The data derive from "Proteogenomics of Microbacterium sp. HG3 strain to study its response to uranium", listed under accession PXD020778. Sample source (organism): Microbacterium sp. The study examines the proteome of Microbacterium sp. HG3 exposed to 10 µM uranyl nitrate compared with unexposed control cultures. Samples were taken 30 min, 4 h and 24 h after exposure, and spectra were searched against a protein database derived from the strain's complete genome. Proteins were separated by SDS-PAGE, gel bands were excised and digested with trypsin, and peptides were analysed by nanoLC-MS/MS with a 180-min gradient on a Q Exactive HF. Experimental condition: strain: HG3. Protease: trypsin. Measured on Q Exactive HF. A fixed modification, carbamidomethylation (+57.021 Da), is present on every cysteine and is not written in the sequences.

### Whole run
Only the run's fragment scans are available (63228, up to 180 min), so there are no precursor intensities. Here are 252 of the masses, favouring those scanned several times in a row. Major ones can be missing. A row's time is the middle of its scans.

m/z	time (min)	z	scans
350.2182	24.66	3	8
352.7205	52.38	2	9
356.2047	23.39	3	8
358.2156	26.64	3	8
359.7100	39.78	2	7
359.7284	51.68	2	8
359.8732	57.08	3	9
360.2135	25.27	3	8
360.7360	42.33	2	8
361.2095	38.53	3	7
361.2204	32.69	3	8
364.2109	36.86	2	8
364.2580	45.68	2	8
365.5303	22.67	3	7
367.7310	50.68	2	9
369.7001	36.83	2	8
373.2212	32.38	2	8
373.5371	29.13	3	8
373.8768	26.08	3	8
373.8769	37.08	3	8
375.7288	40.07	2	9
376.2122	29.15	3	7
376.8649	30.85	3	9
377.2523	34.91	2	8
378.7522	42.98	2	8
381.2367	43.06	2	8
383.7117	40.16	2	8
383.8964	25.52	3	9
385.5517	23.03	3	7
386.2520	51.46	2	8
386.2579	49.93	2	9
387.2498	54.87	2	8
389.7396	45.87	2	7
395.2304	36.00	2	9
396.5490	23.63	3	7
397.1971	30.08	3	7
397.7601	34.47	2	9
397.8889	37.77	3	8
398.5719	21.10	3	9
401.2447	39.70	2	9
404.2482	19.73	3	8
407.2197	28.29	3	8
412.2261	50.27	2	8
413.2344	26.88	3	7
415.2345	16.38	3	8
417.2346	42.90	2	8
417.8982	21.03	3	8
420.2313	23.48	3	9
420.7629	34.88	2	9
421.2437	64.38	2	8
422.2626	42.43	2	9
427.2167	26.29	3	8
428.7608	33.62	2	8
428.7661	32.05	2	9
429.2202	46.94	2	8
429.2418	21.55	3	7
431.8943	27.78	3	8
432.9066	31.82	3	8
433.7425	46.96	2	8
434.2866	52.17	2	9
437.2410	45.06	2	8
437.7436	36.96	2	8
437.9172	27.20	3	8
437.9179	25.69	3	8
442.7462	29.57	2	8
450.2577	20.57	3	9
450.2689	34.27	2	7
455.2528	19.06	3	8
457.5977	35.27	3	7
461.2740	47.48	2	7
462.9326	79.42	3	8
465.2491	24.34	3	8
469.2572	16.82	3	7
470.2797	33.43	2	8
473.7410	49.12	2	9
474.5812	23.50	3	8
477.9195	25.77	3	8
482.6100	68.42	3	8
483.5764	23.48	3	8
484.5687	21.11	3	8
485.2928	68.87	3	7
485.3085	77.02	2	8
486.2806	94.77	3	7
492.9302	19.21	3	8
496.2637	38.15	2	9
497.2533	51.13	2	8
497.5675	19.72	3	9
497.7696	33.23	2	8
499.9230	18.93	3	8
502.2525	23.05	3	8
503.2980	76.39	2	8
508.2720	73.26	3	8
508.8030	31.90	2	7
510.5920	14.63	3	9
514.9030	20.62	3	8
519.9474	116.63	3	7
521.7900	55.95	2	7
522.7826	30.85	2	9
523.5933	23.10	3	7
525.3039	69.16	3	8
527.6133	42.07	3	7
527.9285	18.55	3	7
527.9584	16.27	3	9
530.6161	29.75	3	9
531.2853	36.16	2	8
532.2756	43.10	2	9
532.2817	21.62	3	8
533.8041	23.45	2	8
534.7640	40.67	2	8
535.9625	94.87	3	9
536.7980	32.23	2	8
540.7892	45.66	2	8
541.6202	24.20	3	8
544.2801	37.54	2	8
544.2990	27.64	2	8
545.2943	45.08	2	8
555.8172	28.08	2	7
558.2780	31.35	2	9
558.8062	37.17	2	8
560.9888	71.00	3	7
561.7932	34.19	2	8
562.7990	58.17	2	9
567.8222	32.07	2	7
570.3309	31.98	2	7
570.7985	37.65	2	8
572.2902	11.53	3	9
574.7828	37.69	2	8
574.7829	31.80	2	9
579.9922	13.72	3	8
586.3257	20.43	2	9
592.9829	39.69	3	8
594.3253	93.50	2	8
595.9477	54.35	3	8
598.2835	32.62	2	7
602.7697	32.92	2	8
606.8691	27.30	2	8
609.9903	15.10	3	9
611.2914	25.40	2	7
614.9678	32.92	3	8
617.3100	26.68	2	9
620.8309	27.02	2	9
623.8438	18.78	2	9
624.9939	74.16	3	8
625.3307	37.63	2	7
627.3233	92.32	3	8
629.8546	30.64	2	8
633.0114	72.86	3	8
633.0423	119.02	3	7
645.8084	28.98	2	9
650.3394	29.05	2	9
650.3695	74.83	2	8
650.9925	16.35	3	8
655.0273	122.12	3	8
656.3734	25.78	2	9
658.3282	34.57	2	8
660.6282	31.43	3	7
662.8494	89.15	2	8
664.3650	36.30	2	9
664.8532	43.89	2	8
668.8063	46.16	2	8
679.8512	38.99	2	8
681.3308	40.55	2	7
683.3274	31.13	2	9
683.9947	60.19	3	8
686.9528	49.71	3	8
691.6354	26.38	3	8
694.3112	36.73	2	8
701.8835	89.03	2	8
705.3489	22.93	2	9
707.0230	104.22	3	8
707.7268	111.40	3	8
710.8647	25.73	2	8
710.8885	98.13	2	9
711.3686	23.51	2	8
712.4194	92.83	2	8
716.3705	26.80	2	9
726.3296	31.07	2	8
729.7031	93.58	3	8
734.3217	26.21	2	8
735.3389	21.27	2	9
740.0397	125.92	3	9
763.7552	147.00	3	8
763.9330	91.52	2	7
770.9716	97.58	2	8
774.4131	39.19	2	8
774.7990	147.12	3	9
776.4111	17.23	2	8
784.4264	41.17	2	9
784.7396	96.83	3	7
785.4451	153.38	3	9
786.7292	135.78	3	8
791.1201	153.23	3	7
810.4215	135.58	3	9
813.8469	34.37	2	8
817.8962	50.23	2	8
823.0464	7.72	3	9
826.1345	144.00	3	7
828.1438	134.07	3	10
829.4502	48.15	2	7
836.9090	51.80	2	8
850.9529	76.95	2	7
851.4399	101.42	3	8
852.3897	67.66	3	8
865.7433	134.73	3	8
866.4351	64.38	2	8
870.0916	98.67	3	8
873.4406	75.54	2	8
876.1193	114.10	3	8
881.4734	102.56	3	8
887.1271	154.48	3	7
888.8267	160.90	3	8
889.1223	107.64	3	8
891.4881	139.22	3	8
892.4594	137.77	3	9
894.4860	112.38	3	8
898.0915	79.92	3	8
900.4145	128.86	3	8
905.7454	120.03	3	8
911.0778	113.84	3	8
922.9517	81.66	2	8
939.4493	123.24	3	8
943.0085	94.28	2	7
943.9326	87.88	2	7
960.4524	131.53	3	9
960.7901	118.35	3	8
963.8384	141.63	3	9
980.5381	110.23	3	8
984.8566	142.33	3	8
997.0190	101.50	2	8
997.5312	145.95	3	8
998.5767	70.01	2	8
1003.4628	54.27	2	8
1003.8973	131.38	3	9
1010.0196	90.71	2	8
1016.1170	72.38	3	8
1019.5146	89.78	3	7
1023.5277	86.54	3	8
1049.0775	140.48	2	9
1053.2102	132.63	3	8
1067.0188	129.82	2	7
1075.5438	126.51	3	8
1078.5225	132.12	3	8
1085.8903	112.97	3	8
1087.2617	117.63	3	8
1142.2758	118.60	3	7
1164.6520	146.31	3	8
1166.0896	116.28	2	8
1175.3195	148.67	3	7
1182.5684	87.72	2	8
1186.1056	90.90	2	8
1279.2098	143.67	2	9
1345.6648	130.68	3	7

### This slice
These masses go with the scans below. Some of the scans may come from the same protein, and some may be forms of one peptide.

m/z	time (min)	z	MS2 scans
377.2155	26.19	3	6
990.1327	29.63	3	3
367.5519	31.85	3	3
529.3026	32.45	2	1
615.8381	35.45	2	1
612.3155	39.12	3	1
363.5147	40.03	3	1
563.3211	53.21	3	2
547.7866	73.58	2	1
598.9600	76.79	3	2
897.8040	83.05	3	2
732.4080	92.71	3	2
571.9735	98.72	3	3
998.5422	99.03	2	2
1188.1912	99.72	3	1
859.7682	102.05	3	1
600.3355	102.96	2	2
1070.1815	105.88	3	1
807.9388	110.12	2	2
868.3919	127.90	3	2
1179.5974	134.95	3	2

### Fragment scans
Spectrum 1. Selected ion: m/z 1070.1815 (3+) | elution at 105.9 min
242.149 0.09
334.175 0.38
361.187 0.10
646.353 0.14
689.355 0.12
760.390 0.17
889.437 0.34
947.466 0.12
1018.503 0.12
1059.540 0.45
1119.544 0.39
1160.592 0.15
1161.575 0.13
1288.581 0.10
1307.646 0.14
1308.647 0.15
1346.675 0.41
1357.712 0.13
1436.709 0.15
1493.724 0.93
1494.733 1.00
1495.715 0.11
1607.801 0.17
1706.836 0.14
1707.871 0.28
Assigned peaks: no assignments
Sequences that fit: unidentified

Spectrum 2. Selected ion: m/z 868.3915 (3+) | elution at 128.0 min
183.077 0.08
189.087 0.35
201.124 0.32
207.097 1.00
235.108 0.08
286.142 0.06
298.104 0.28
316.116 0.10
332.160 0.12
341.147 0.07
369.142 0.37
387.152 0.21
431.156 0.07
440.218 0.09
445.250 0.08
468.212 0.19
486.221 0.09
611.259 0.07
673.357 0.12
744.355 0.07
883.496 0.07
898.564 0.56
Assigned peaks: 207.097 -> y2 +TS, 316.116 -> b3 +EAD, 387.152 -> b4 +A, 486.221 -> b5 +V, 189.087 -> y2-H2O, 183.077 -> b2-H2O, 298.104 -> b3-H2O, 369.142 -> b4-H2O, 468.212 -> b5-H2O, 744.355 -> b13-H2O^2, 201.124 -> int. TV, 286.142 -> int. DAV, 431.156 -> int. DEW
Sequences that fit: {"EADAVDEWLKQYGDQFDWTVTS": "possible, 60%"}

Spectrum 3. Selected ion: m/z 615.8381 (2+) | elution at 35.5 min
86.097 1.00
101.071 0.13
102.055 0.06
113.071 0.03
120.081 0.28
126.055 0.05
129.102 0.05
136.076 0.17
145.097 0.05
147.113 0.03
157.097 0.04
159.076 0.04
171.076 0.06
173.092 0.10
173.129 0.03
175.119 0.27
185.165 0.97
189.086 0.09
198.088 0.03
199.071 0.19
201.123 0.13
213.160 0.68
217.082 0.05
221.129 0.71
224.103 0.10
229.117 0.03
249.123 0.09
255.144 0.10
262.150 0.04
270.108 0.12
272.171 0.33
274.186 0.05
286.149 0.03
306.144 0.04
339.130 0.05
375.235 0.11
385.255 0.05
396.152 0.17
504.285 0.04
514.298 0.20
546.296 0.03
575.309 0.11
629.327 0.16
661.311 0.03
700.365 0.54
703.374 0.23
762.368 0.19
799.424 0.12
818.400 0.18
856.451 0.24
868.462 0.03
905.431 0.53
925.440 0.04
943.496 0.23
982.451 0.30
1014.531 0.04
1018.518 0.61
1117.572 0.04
Assigned peaks: 175.119 -> y1 +R, 274.186 -> y2 +V, 375.235 -> y3 +T, 575.309 -> y5 +AE, 703.374 -> y6 +Q, 818.400 -> y7 +D, 905.431 -> y8 +S, 1018.518 -> y9 +L, 1117.572 -> y10 +V, 213.160 -> b2 +LV, 856.451 -> b8, 185.165 -> a2, 173.129 -> int. LS-CO, 201.123 -> int. LS, 86.097 -> imm. L/I, 101.071 -> imm. Q, 102.055 -> imm. E
Sequences that fit: {"LVLSDQAETVR": "confident, 99%"}
Probable second peptide in the scan: TFGYTEEEVR (2+, m/z 615.79): 249.123 -> b2, 306.144 -> b3, 661.311 -> y5, 762.368 -> y6, 982.451 -> y8

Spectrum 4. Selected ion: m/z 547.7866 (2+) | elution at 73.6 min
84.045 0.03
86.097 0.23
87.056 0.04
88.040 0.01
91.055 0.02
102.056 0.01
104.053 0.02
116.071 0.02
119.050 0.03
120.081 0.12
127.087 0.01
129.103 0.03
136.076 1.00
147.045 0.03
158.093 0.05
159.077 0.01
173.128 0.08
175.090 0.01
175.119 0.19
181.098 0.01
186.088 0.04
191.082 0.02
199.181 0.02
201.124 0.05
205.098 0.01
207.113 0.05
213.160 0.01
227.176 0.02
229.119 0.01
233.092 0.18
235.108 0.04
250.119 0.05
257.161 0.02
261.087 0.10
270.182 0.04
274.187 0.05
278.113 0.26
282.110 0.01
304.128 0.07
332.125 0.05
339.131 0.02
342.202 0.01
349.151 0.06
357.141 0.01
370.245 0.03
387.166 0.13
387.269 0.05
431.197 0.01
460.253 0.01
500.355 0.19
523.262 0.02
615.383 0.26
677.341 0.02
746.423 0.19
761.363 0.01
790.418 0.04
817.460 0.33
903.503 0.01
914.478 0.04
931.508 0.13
Assigned peaks: 175.119 -> y1 +R, 274.187 -> y2 +V, 387.269 -> y3 +L, 500.355 -> y4 +L, 615.383 -> y5 +D, 746.423 -> y6 +M, 817.460 -> y7 +A, 931.508 -> y8 +N, 278.113 -> b2 +YN, 349.151 -> b3 +A, 158.093 -> y1-NH3, 257.161 -> y2-NH3, 370.245 -> y3-NH3, 914.478 -> y8-NH3, 261.087 -> b2-NH3, 332.125 -> b3-NH3, 250.119 -> a2, 186.088 -> int. NA, 199.181 -> int. LL-CO, 201.124 -> int. DL-CO, 213.160 -> int. LV, 227.176 -> int. LL, 229.119 -> int. DL, 342.202 -> int. DLL, 431.197 -> int. AMDL, 86.097 -> imm. L/I, 87.056 -> imm. N, 88.040 -> imm. D, 104.053 -> imm. M, 136.076 -> imm. Y
Sequences that fit: {"YNAMDLLVR": "confident, 99%"}

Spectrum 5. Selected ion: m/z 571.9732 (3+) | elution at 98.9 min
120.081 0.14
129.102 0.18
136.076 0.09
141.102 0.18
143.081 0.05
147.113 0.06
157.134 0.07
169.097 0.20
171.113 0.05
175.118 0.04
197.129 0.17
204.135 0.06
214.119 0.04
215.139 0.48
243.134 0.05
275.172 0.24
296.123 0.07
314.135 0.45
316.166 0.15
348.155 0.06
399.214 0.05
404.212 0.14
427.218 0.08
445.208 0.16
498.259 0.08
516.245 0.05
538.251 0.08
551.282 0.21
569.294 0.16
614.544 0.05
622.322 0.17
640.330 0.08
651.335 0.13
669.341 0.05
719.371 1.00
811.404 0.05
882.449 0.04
Assigned peaks: 147.113 -> y1 +K, 204.135 -> y2 +G, 275.172 -> y3 +A, 404.212 -> y4 +E, 551.282 -> y5 +F, 622.322 -> y6 +A, 719.371 -> y7 +P, 243.134 -> b2 +EL, 669.341 -> b6, 811.404 -> b8 +AA, 882.449 -> b9 +A, 129.102 -> y1-H2O, 538.251 -> b5-H2O, 651.335 -> b6-H2O, 215.139 -> a2, 141.102 -> int. PA-CO, 143.081 -> int. AA, 169.097 -> int. PA, 214.119 -> int. AAA, 296.123 -> int. PTD-H2O, 314.135 -> int. PTD, 316.166 -> int. PAF, 348.155 -> int. AFE, 427.218 -> int. LPTD, 445.208 -> int. PAFE, 498.259 -> int. PTDIA, 516.245 -> int. PAFEA, 569.294 -> int. PTDIAA, 120.081 -> imm. F
Sequences that fit: {"ELPTDIAAALPAFEAGK": "confident, 99%"}

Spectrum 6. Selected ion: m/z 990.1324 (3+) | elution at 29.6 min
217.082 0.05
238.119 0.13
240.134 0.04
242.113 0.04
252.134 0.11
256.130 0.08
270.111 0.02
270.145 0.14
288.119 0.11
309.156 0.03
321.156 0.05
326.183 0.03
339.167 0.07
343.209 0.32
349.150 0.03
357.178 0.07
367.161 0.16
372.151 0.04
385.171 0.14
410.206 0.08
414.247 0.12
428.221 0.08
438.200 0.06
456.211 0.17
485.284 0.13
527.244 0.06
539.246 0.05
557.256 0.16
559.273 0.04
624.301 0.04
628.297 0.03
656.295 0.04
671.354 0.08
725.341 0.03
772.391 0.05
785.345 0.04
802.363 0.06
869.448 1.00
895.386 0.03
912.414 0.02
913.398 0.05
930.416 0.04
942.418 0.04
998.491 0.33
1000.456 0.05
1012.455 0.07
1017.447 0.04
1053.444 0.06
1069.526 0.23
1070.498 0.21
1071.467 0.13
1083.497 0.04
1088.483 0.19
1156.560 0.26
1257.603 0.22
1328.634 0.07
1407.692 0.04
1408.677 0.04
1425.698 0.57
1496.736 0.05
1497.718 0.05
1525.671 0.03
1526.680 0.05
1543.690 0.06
Assigned peaks: no assignments
Sequences that fit: unidentified

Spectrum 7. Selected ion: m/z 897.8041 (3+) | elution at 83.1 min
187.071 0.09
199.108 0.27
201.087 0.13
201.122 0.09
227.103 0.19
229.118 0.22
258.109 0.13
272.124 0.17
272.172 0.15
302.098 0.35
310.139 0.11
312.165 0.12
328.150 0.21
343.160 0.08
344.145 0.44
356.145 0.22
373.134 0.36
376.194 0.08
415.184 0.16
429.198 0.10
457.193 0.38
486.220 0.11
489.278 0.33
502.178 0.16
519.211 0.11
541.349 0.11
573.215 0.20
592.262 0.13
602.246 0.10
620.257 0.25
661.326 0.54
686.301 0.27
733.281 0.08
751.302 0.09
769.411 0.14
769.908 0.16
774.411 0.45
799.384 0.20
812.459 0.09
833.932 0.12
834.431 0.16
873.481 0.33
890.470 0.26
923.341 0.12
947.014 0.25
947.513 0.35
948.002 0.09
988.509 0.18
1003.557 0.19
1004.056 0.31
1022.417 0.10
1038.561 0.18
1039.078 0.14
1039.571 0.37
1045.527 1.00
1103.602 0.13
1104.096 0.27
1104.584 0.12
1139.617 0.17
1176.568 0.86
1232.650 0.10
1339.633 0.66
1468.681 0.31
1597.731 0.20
Assigned peaks: 272.172 -> y2 +PR, 541.349 -> y5 +LVG, 812.459 -> y8 +AAE, 1038.561 -> y10 +PE, 769.411 -> y15^2, 833.932 -> y16^2 +E, 890.470 -> y17^2 +I, 947.014 -> y18^2 +I, 1003.557 -> y19^2 +L, 1039.078 -> y20^2 +A, 1103.602 -> y21^2 +E, 229.118 -> b2 +ID, 344.145 -> b3 +D, 415.184 -> b4 +A, 486.220 -> b5 +A, 686.301 -> b7 +EA, 799.384 -> b8 +L, 312.165 -> y3-NH3, 201.122 -> a2, 258.109 -> int. DAA, 272.124 -> int. AAE, 302.098 -> int. DDA, 343.160 -> int. AAEA, 373.134 -> int. DDAA, 769.908 -> y15^2 isotope, 834.431 -> y16^2 isotope, 947.513 -> y18^2 isotope, 1004.056 -> y19^2 isotope, 1104.096 -> y21^2 isotope
Sequences that fit: {"IDDAAEALIIEGTGQRPEAAELVGPR": "confident, 99%"}
Probable second peptide in the scan: TPEEYMGDVIGDLNSR (2+, m/z 898.41): 199.108 -> b2, 328.150 -> b3, 376.194 -> y3, 457.193 -> b4, 489.278 -> y4, 620.257 -> b5, 661.326 -> y6, 751.302 -> b6, 774.411 -> y7, 873.481 -> y8, 923.341 -> b8, 988.509 -> y9, 1022.417 -> b9, 1045.527 -> y10, 1176.568 -> y11, 1339.633 -> y12, 1468.681 -> y13

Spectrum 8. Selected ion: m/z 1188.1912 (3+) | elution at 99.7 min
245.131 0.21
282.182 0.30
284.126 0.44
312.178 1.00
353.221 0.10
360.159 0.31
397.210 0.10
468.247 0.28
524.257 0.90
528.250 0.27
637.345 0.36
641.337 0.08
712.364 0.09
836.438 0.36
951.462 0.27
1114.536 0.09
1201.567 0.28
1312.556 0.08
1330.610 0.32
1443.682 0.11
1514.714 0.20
Assigned peaks: no assignments
Sequences that fit: not identified

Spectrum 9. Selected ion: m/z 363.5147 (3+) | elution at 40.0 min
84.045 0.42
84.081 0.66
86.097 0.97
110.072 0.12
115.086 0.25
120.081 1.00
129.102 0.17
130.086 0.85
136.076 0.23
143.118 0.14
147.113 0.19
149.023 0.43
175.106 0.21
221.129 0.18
Assigned peaks: no assignments
Sequences that fit: no confident match

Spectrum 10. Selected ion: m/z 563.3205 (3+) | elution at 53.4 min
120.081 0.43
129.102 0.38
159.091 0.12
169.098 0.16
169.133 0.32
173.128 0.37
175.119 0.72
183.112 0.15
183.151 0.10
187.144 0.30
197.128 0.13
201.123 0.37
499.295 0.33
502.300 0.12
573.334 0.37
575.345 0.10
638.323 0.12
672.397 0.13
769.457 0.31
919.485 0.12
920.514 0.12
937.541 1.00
Assigned peaks: 175.119 -> y1 +R, 502.300 -> y4 +VID, 573.334 -> y5 +A, 672.397 -> y6 +V, 769.457 -> y7 +P, 937.541 -> y9 +PA, 201.123 -> b2 +LS, 638.323 -> b7, 919.485 -> b10 +LPA, 920.514 -> y9-NH3, 183.112 -> b2-H2O, 173.128 -> a2, 169.098 -> int. PA, 169.133 -> int. PV-CO, 197.128 -> int. PV
Sequences that fit: {"LSAATGHLPAPVAVIDR": "confident, 99%"}

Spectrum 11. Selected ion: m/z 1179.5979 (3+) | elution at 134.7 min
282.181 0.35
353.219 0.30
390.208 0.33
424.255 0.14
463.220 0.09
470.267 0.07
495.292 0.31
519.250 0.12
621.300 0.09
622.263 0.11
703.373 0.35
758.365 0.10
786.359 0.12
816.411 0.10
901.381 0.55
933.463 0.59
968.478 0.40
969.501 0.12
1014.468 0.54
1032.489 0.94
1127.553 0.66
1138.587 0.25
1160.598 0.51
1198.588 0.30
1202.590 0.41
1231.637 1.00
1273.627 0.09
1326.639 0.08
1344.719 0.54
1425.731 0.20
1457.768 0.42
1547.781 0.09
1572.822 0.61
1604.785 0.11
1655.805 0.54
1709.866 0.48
Assigned peaks: 622.263 -> y6, 1032.489 -> y10, 1202.590 -> y12 +GL, 1273.627 -> y13 +A, 1457.768 -> y15 +AL, 470.267 -> b5, 1014.468 -> y10-H2O, 1127.553 -> y11-H2O, 1709.866 -> y36-NH3^2, 353.219 -> int. PIAA
Sequences that fit: {"TPTAVMPIEVGGGN[Deamidated]SMIPIAAAALAGLPVVDGDAM[Oxidation]GR": "possible, 45%", "TPTAVMPIEVGGGNSMIPIAAAALAGLPVVDGDAM[Oxidation]GR via the M+1 peak": "unlikely, 15%"}

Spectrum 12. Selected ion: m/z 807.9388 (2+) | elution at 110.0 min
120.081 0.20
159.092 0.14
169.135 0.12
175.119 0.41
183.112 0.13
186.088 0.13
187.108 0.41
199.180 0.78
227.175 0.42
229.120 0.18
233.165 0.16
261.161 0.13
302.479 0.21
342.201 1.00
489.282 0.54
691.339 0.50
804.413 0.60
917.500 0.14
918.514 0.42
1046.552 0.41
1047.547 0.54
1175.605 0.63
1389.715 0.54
Assigned peaks: 175.119 -> y1 +R, 489.282 -> y5, 691.339 -> y7 +SD, 804.413 -> y8 +L, 917.500 -> y9 +L, 1046.552 -> y10 +E, 227.175 -> b2 +LL, 342.201 -> b3 +D, 199.180 -> a2, 229.120 -> int. LD, 1047.547 -> y10 isotope
Sequences that fit: {"LLDVQELLSDSGLGR": "confident, 99%"}

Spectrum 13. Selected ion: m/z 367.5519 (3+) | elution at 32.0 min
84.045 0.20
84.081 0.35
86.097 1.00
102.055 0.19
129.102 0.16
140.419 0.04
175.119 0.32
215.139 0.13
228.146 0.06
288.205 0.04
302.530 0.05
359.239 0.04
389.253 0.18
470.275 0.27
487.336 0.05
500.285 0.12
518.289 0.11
Assigned peaks: 175.119 -> y1 +R, 288.205 -> y2 +L, 389.253 -> y3 +T, 518.289 -> y4 +E, 228.146 -> b2 +AR, 470.275 -> b4 +LE, 500.285 -> y4-H2O, 215.139 -> int. TL, 84.045 -> imm. E-H2O, 86.097 -> imm. L/I, 102.055 -> imm. E
Sequences that fit: {"ARLEIETLR": "confident, 99%"}

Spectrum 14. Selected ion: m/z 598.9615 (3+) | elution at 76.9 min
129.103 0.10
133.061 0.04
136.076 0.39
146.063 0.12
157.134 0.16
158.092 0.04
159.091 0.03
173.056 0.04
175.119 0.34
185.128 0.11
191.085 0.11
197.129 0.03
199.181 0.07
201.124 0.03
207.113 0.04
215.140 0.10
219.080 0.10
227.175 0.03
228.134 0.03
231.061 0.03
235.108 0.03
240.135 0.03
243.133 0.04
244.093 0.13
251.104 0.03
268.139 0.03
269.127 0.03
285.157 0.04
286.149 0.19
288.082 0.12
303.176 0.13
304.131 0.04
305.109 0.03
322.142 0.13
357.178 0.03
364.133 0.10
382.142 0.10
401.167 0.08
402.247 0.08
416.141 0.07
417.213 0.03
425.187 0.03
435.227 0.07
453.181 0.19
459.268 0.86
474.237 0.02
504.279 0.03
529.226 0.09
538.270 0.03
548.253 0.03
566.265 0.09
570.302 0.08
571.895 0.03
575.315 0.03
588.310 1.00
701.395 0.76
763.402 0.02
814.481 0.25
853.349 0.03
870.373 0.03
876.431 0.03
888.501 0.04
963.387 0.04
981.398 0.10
Assigned peaks: 175.119 -> y1 +R, 303.176 -> y2 +Q, 402.247 -> y3 +V, 459.268 -> y4 +G, 588.310 -> y5 +E, 701.395 -> y6 +L, 814.481 -> y7 +L, 219.080 -> b2 +MS, 382.142 -> b3 +Y, 453.181 -> b4 +A, 566.265 -> b5 +L, 981.398 -> b9, 158.092 -> y1-NH3, 286.149 -> y2-NH3, 570.302 -> y5-H2O, 364.133 -> b3-H2O, 548.253 -> b5-H2O, 963.387 -> b9-H2O, 191.085 -> a2, 425.187 -> a4, 538.270 -> a5, 157.134 -> int. AL-CO, 173.056 -> int. GD, 185.128 -> int. AL, 199.181 -> int. LL-CO, 207.113 -> int. YA-CO, 215.140 -> int. LE-CO, 227.175 -> int. LL, 228.134 -> int. VQ, 231.061 -> int. DD, 235.108 -> int. YA, 243.133 -> int. LE, 244.093 -> int. DQ, 251.104 -> int. SY, 285.157 -> int. GVQ, 288.082 -> int. GDD, 304.131 -> int. SYA-H2O, 322.142 -> int. SYA, 357.178 -> int. DQL, 401.167 -> int. LGDD, 416.141 -> int. GDDQ, 435.227 -> int. SYAL, 136.076 -> imm. Y
Sequences that fit: {"MSYALGDDQLLEGVQR": "confident, 99%"}

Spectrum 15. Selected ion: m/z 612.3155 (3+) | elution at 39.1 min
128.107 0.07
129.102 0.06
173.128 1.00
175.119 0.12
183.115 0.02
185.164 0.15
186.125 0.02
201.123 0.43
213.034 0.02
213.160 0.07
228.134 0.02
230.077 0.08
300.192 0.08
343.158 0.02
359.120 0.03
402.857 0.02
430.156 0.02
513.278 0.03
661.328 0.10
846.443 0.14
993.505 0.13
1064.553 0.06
Assigned peaks: 175.119 -> y1 +R, 661.328 -> y5, 846.443 -> y7 +GK, 993.505 -> y8 +F, 1064.553 -> y9 +A, 201.123 -> b2 +SI, 300.192 -> b3 +V, 183.115 -> b2-H2O, 173.128 -> a2, 185.164 -> int. IV-CO, 186.125 -> int. GK, 213.160 -> int. IV, 228.134 -> int. LN, 230.077 -> int. ND, 343.158 -> int. LND, 359.120 -> int. NDE, 430.156 -> int. NDEA
Sequences that fit: {"SIVLNDEAFGKTQQER": "probable, 90%"}

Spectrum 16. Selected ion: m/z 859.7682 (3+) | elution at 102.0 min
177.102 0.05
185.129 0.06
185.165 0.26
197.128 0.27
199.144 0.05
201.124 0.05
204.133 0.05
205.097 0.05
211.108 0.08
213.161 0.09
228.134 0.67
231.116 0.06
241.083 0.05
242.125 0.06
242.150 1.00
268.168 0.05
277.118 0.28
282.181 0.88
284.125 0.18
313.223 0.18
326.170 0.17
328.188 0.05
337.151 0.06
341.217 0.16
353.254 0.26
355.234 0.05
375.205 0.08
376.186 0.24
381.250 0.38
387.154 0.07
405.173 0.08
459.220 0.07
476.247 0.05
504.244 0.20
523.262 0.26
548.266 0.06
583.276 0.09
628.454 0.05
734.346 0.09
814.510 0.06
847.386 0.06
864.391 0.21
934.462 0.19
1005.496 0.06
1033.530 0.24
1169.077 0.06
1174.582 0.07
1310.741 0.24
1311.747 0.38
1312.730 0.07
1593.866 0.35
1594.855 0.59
Assigned peaks: 523.262 -> y4, 864.391 -> y14^2, 242.150 -> b3 +GAL, 341.217 -> b4 +V, 313.223 -> a4
Sequences that fit: {"GALVLDAPIAEVLDRYNEDYNAR": "possible, 60%"}
Probable second peptide in the scan: VQFEVPAIVPADPDANVADLLVKR (3+, m/z 859.48): 228.134 -> b2, 375.205 -> b3, 504.244 -> b4, 628.454 -> y5, 814.510 -> y7, 1310.741 -> y12, 1593.866 -> y15

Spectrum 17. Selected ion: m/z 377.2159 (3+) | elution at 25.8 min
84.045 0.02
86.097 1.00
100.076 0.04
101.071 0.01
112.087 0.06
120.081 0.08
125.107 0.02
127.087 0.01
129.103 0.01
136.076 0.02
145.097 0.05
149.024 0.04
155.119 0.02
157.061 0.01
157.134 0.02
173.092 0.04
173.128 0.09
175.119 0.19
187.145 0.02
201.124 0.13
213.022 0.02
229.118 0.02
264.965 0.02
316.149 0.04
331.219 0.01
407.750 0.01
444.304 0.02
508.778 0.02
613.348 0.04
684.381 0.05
Assigned peaks: 175.119 -> y1 +R, 331.219 -> y2 +R, 444.304 -> y3 +L, 407.750 -> y7^2, 508.778 -> y9^2 +SD, 201.124 -> b2 +LS, 316.149 -> b3 +D, 613.348 -> y5-NH3, 684.381 -> y6-NH3, 173.128 -> a2, 229.118 -> int. DL, 84.045 -> imm. E-H2O, 86.097 -> imm. L/I, 112.087 -> imm. R-NH3
Sequences that fit: {"LSDLAGELRR": "possible, 50%", "LSDLAGEIRR": "possible, 50%"}

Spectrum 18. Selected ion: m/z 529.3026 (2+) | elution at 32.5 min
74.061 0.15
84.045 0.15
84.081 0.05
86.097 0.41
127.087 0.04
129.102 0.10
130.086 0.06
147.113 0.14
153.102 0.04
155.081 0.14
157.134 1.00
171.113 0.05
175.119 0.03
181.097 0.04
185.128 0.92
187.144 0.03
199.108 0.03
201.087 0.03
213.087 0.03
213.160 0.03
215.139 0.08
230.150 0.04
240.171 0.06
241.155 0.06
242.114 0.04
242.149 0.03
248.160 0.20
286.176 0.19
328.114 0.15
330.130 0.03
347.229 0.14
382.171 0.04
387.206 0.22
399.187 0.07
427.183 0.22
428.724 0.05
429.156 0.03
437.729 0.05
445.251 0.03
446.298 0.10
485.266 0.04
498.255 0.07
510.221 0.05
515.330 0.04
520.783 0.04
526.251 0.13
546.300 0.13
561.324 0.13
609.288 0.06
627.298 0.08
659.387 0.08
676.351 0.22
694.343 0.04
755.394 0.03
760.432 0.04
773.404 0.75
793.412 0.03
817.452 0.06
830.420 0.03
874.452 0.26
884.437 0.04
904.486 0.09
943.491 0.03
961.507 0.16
Assigned peaks: 175.119 -> y1 +R, 515.330 -> y5, 201.087 -> b2 +EA, 526.251 -> b5-NH3, 520.783 -> prec-NH3^2, 74.061 -> imm. T, 84.045 -> imm. E-H2O, 86.097 -> imm. L/I
Sequences that fit: {"EAQTIAAVVR": "possible, 45%", "VGLRESPATK": "unlikely, 5%"}
Probable second peptide in the scan: ALTPDDVVTK (2+, m/z 529.79): 147.113 -> y1, 185.128 -> b2, 248.160 -> y2, 286.176 -> b3, 347.229 -> y3, 446.298 -> y4, 498.255 -> b5, 561.324 -> y5, 676.351 -> y6, 773.404 -> y7, 874.452 -> y8

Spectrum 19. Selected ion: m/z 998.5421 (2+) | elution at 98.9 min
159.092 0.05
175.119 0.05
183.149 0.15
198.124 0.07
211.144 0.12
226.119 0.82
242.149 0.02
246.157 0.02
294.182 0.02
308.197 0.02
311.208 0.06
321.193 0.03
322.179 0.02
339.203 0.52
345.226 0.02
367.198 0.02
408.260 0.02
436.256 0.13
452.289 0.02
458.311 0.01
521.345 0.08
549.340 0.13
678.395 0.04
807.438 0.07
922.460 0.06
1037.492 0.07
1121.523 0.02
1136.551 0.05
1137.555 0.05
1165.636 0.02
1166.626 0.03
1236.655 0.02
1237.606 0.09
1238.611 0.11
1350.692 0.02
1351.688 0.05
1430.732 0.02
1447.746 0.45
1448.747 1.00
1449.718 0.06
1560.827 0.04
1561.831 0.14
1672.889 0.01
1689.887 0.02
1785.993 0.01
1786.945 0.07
Assigned peaks: 175.119 -> y1 +R, 246.157 -> y2 +A, 345.226 -> y3 +V, 458.311 -> y4 +L, 678.395 -> y6 +GY, 807.438 -> y7 +E, 922.460 -> y8 +D, 1037.492 -> y9 +D, 1136.551 -> y10 +V, 1237.606 -> y11 +T, 1350.692 -> y12 +I, 1447.746 -> y13 +P, 1560.827 -> y14 +L, 211.144 -> b2 +PL, 308.197 -> b3 +P, 436.256 -> b4 +Q, 549.340 -> b5 +L, 183.149 -> a2, 408.260 -> a4, 521.345 -> a5, 339.203 -> int. LPQ, 452.289 -> int. LPQL, 1137.555 -> y10 isotope, 1238.611 -> y11 isotope
Sequences that fit: {"PLPQLPITVDDEGYLVAR": "probable, 90%"}

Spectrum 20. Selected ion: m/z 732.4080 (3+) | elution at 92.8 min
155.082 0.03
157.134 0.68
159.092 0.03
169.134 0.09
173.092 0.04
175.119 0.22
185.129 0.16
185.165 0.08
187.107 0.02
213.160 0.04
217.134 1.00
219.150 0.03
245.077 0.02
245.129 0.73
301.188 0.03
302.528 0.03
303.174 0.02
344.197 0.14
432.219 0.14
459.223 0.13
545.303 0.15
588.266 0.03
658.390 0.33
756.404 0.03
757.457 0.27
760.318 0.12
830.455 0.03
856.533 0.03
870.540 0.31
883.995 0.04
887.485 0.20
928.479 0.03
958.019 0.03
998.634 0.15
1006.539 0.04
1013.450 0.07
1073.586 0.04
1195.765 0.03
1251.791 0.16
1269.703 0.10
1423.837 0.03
Assigned peaks: 175.119 -> y1 +R, 432.219 -> y3 +QE, 545.303 -> y4 +I, 658.390 -> y5 +L, 757.457 -> y6 +V, 870.540 -> y7 +L, 998.634 -> y8 +K, 1251.791 -> y11 +GPV, 1423.837 -> y13 +GD, 883.995 -> y16^2 +VDE, 185.129 -> b2 +AI, 157.134 -> a2, 155.082 -> int. GP, 185.165 -> int. LV-CO, 213.160 -> int. LV, 217.134 -> int. PF-CO, 245.077 -> int. DE, 245.129 -> int. PF, 344.197 -> int. PFV, 459.223 -> int. PFVD, 588.266 -> int. PFVDE
Sequences that fit: {"AIPFVDEGDGPVKLVLIQER": "confident, 99%"}

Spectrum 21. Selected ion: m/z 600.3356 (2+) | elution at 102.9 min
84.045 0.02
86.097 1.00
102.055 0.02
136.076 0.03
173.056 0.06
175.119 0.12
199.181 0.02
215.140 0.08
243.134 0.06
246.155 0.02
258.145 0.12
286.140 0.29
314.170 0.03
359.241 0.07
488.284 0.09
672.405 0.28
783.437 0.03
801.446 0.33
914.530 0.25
Assigned peaks: 175.119 -> y1 +R, 246.155 -> y2 +A, 359.241 -> y3 +L, 488.284 -> y4 +E, 672.405 -> y6 +AL, 801.446 -> y7 +E, 914.530 -> y8 +L, 173.056 -> b2 +DG, 286.140 -> b3 +L, 783.437 -> y7-H2O, 258.145 -> a3, 215.140 -> int. LE-CO, 243.134 -> int. LE, 314.170 -> int. LEA, 84.045 -> imm. E-H2O, 86.097 -> imm. L/I, 102.055 -> imm. E
Sequences that fit: {"DGLLEALELAR": "confident, 99%"}

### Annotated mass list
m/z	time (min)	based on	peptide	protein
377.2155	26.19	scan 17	LSDLAGELRR (I or L uncertain)	smc
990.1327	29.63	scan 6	unknown	-
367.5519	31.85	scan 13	ARLEIETLR	smc
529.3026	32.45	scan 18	EAQTIAAVVR (only a guess)	smc, if the peptide is right
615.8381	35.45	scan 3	LVLSDQAETVR	smc
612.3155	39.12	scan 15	SIVLNDEAFGKTQQER	Transglycosylase domain-containing protein (A0AAJ5V9S9)
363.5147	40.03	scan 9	unknown	-
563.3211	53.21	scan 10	LSAATGHLPAPVAVIDR	Alanine racemase (A0AAJ5SHI1)
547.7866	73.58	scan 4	YNAMDLLVR	Alanine racemase (A0AAJ5SHI1)
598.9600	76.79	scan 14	MSYALGDDQLLEGVQR	-
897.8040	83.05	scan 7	IDDAAEALIIEGTGQRPEAAELVGPR	-
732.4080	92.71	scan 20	AIPFVDEGDGPVKLVLIQER	Alpha/beta hydrolase (A0ACD4B3A5)
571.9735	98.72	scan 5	ELPTDIAAALPAFEAGK	-
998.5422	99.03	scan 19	PLPQLPITVDDEGYLVAR	a variant or close relative of Cytochrome bc1 complex Rieske iron-sulfur subunit (A0AAD3X840)
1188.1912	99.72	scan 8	unknown	-
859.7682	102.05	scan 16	GALVLDAPIAEVLDRYNEDYNAR (uncertain)	-
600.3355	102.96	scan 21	DGLLEALELAR	smc
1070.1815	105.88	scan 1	unknown	-
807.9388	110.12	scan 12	LLDVQELLSDSGLGR	smc
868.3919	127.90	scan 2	EADAVDEWLKQYGDQFDWTVTS (uncertain)	-
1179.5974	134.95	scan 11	TPTAVMPIEVGGGN[Deamidated]SMIPIAAAALAGLPVVDGDAM[Oxidation]GR (only a guess)	-

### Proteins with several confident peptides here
- Scans 3, 12, 13, 17 and 21: 5 peptides of Chromosome segregation protein SMC (smc, A0ACD4B1L5, Microbacterium maritypicum). These scans cover residues 121-135, 191-200, 256-266, 771-781 and 787-795 of its 1182 residues. Scan 18 may belong here too.
- Scans 4 and 10: 2 peptides of Alanine racemase (PWF71_11400, A0AAJ5SHI1, Microbacterium maritypicum). These scans cover residues 31-47 and 52-60 of its 415 residues.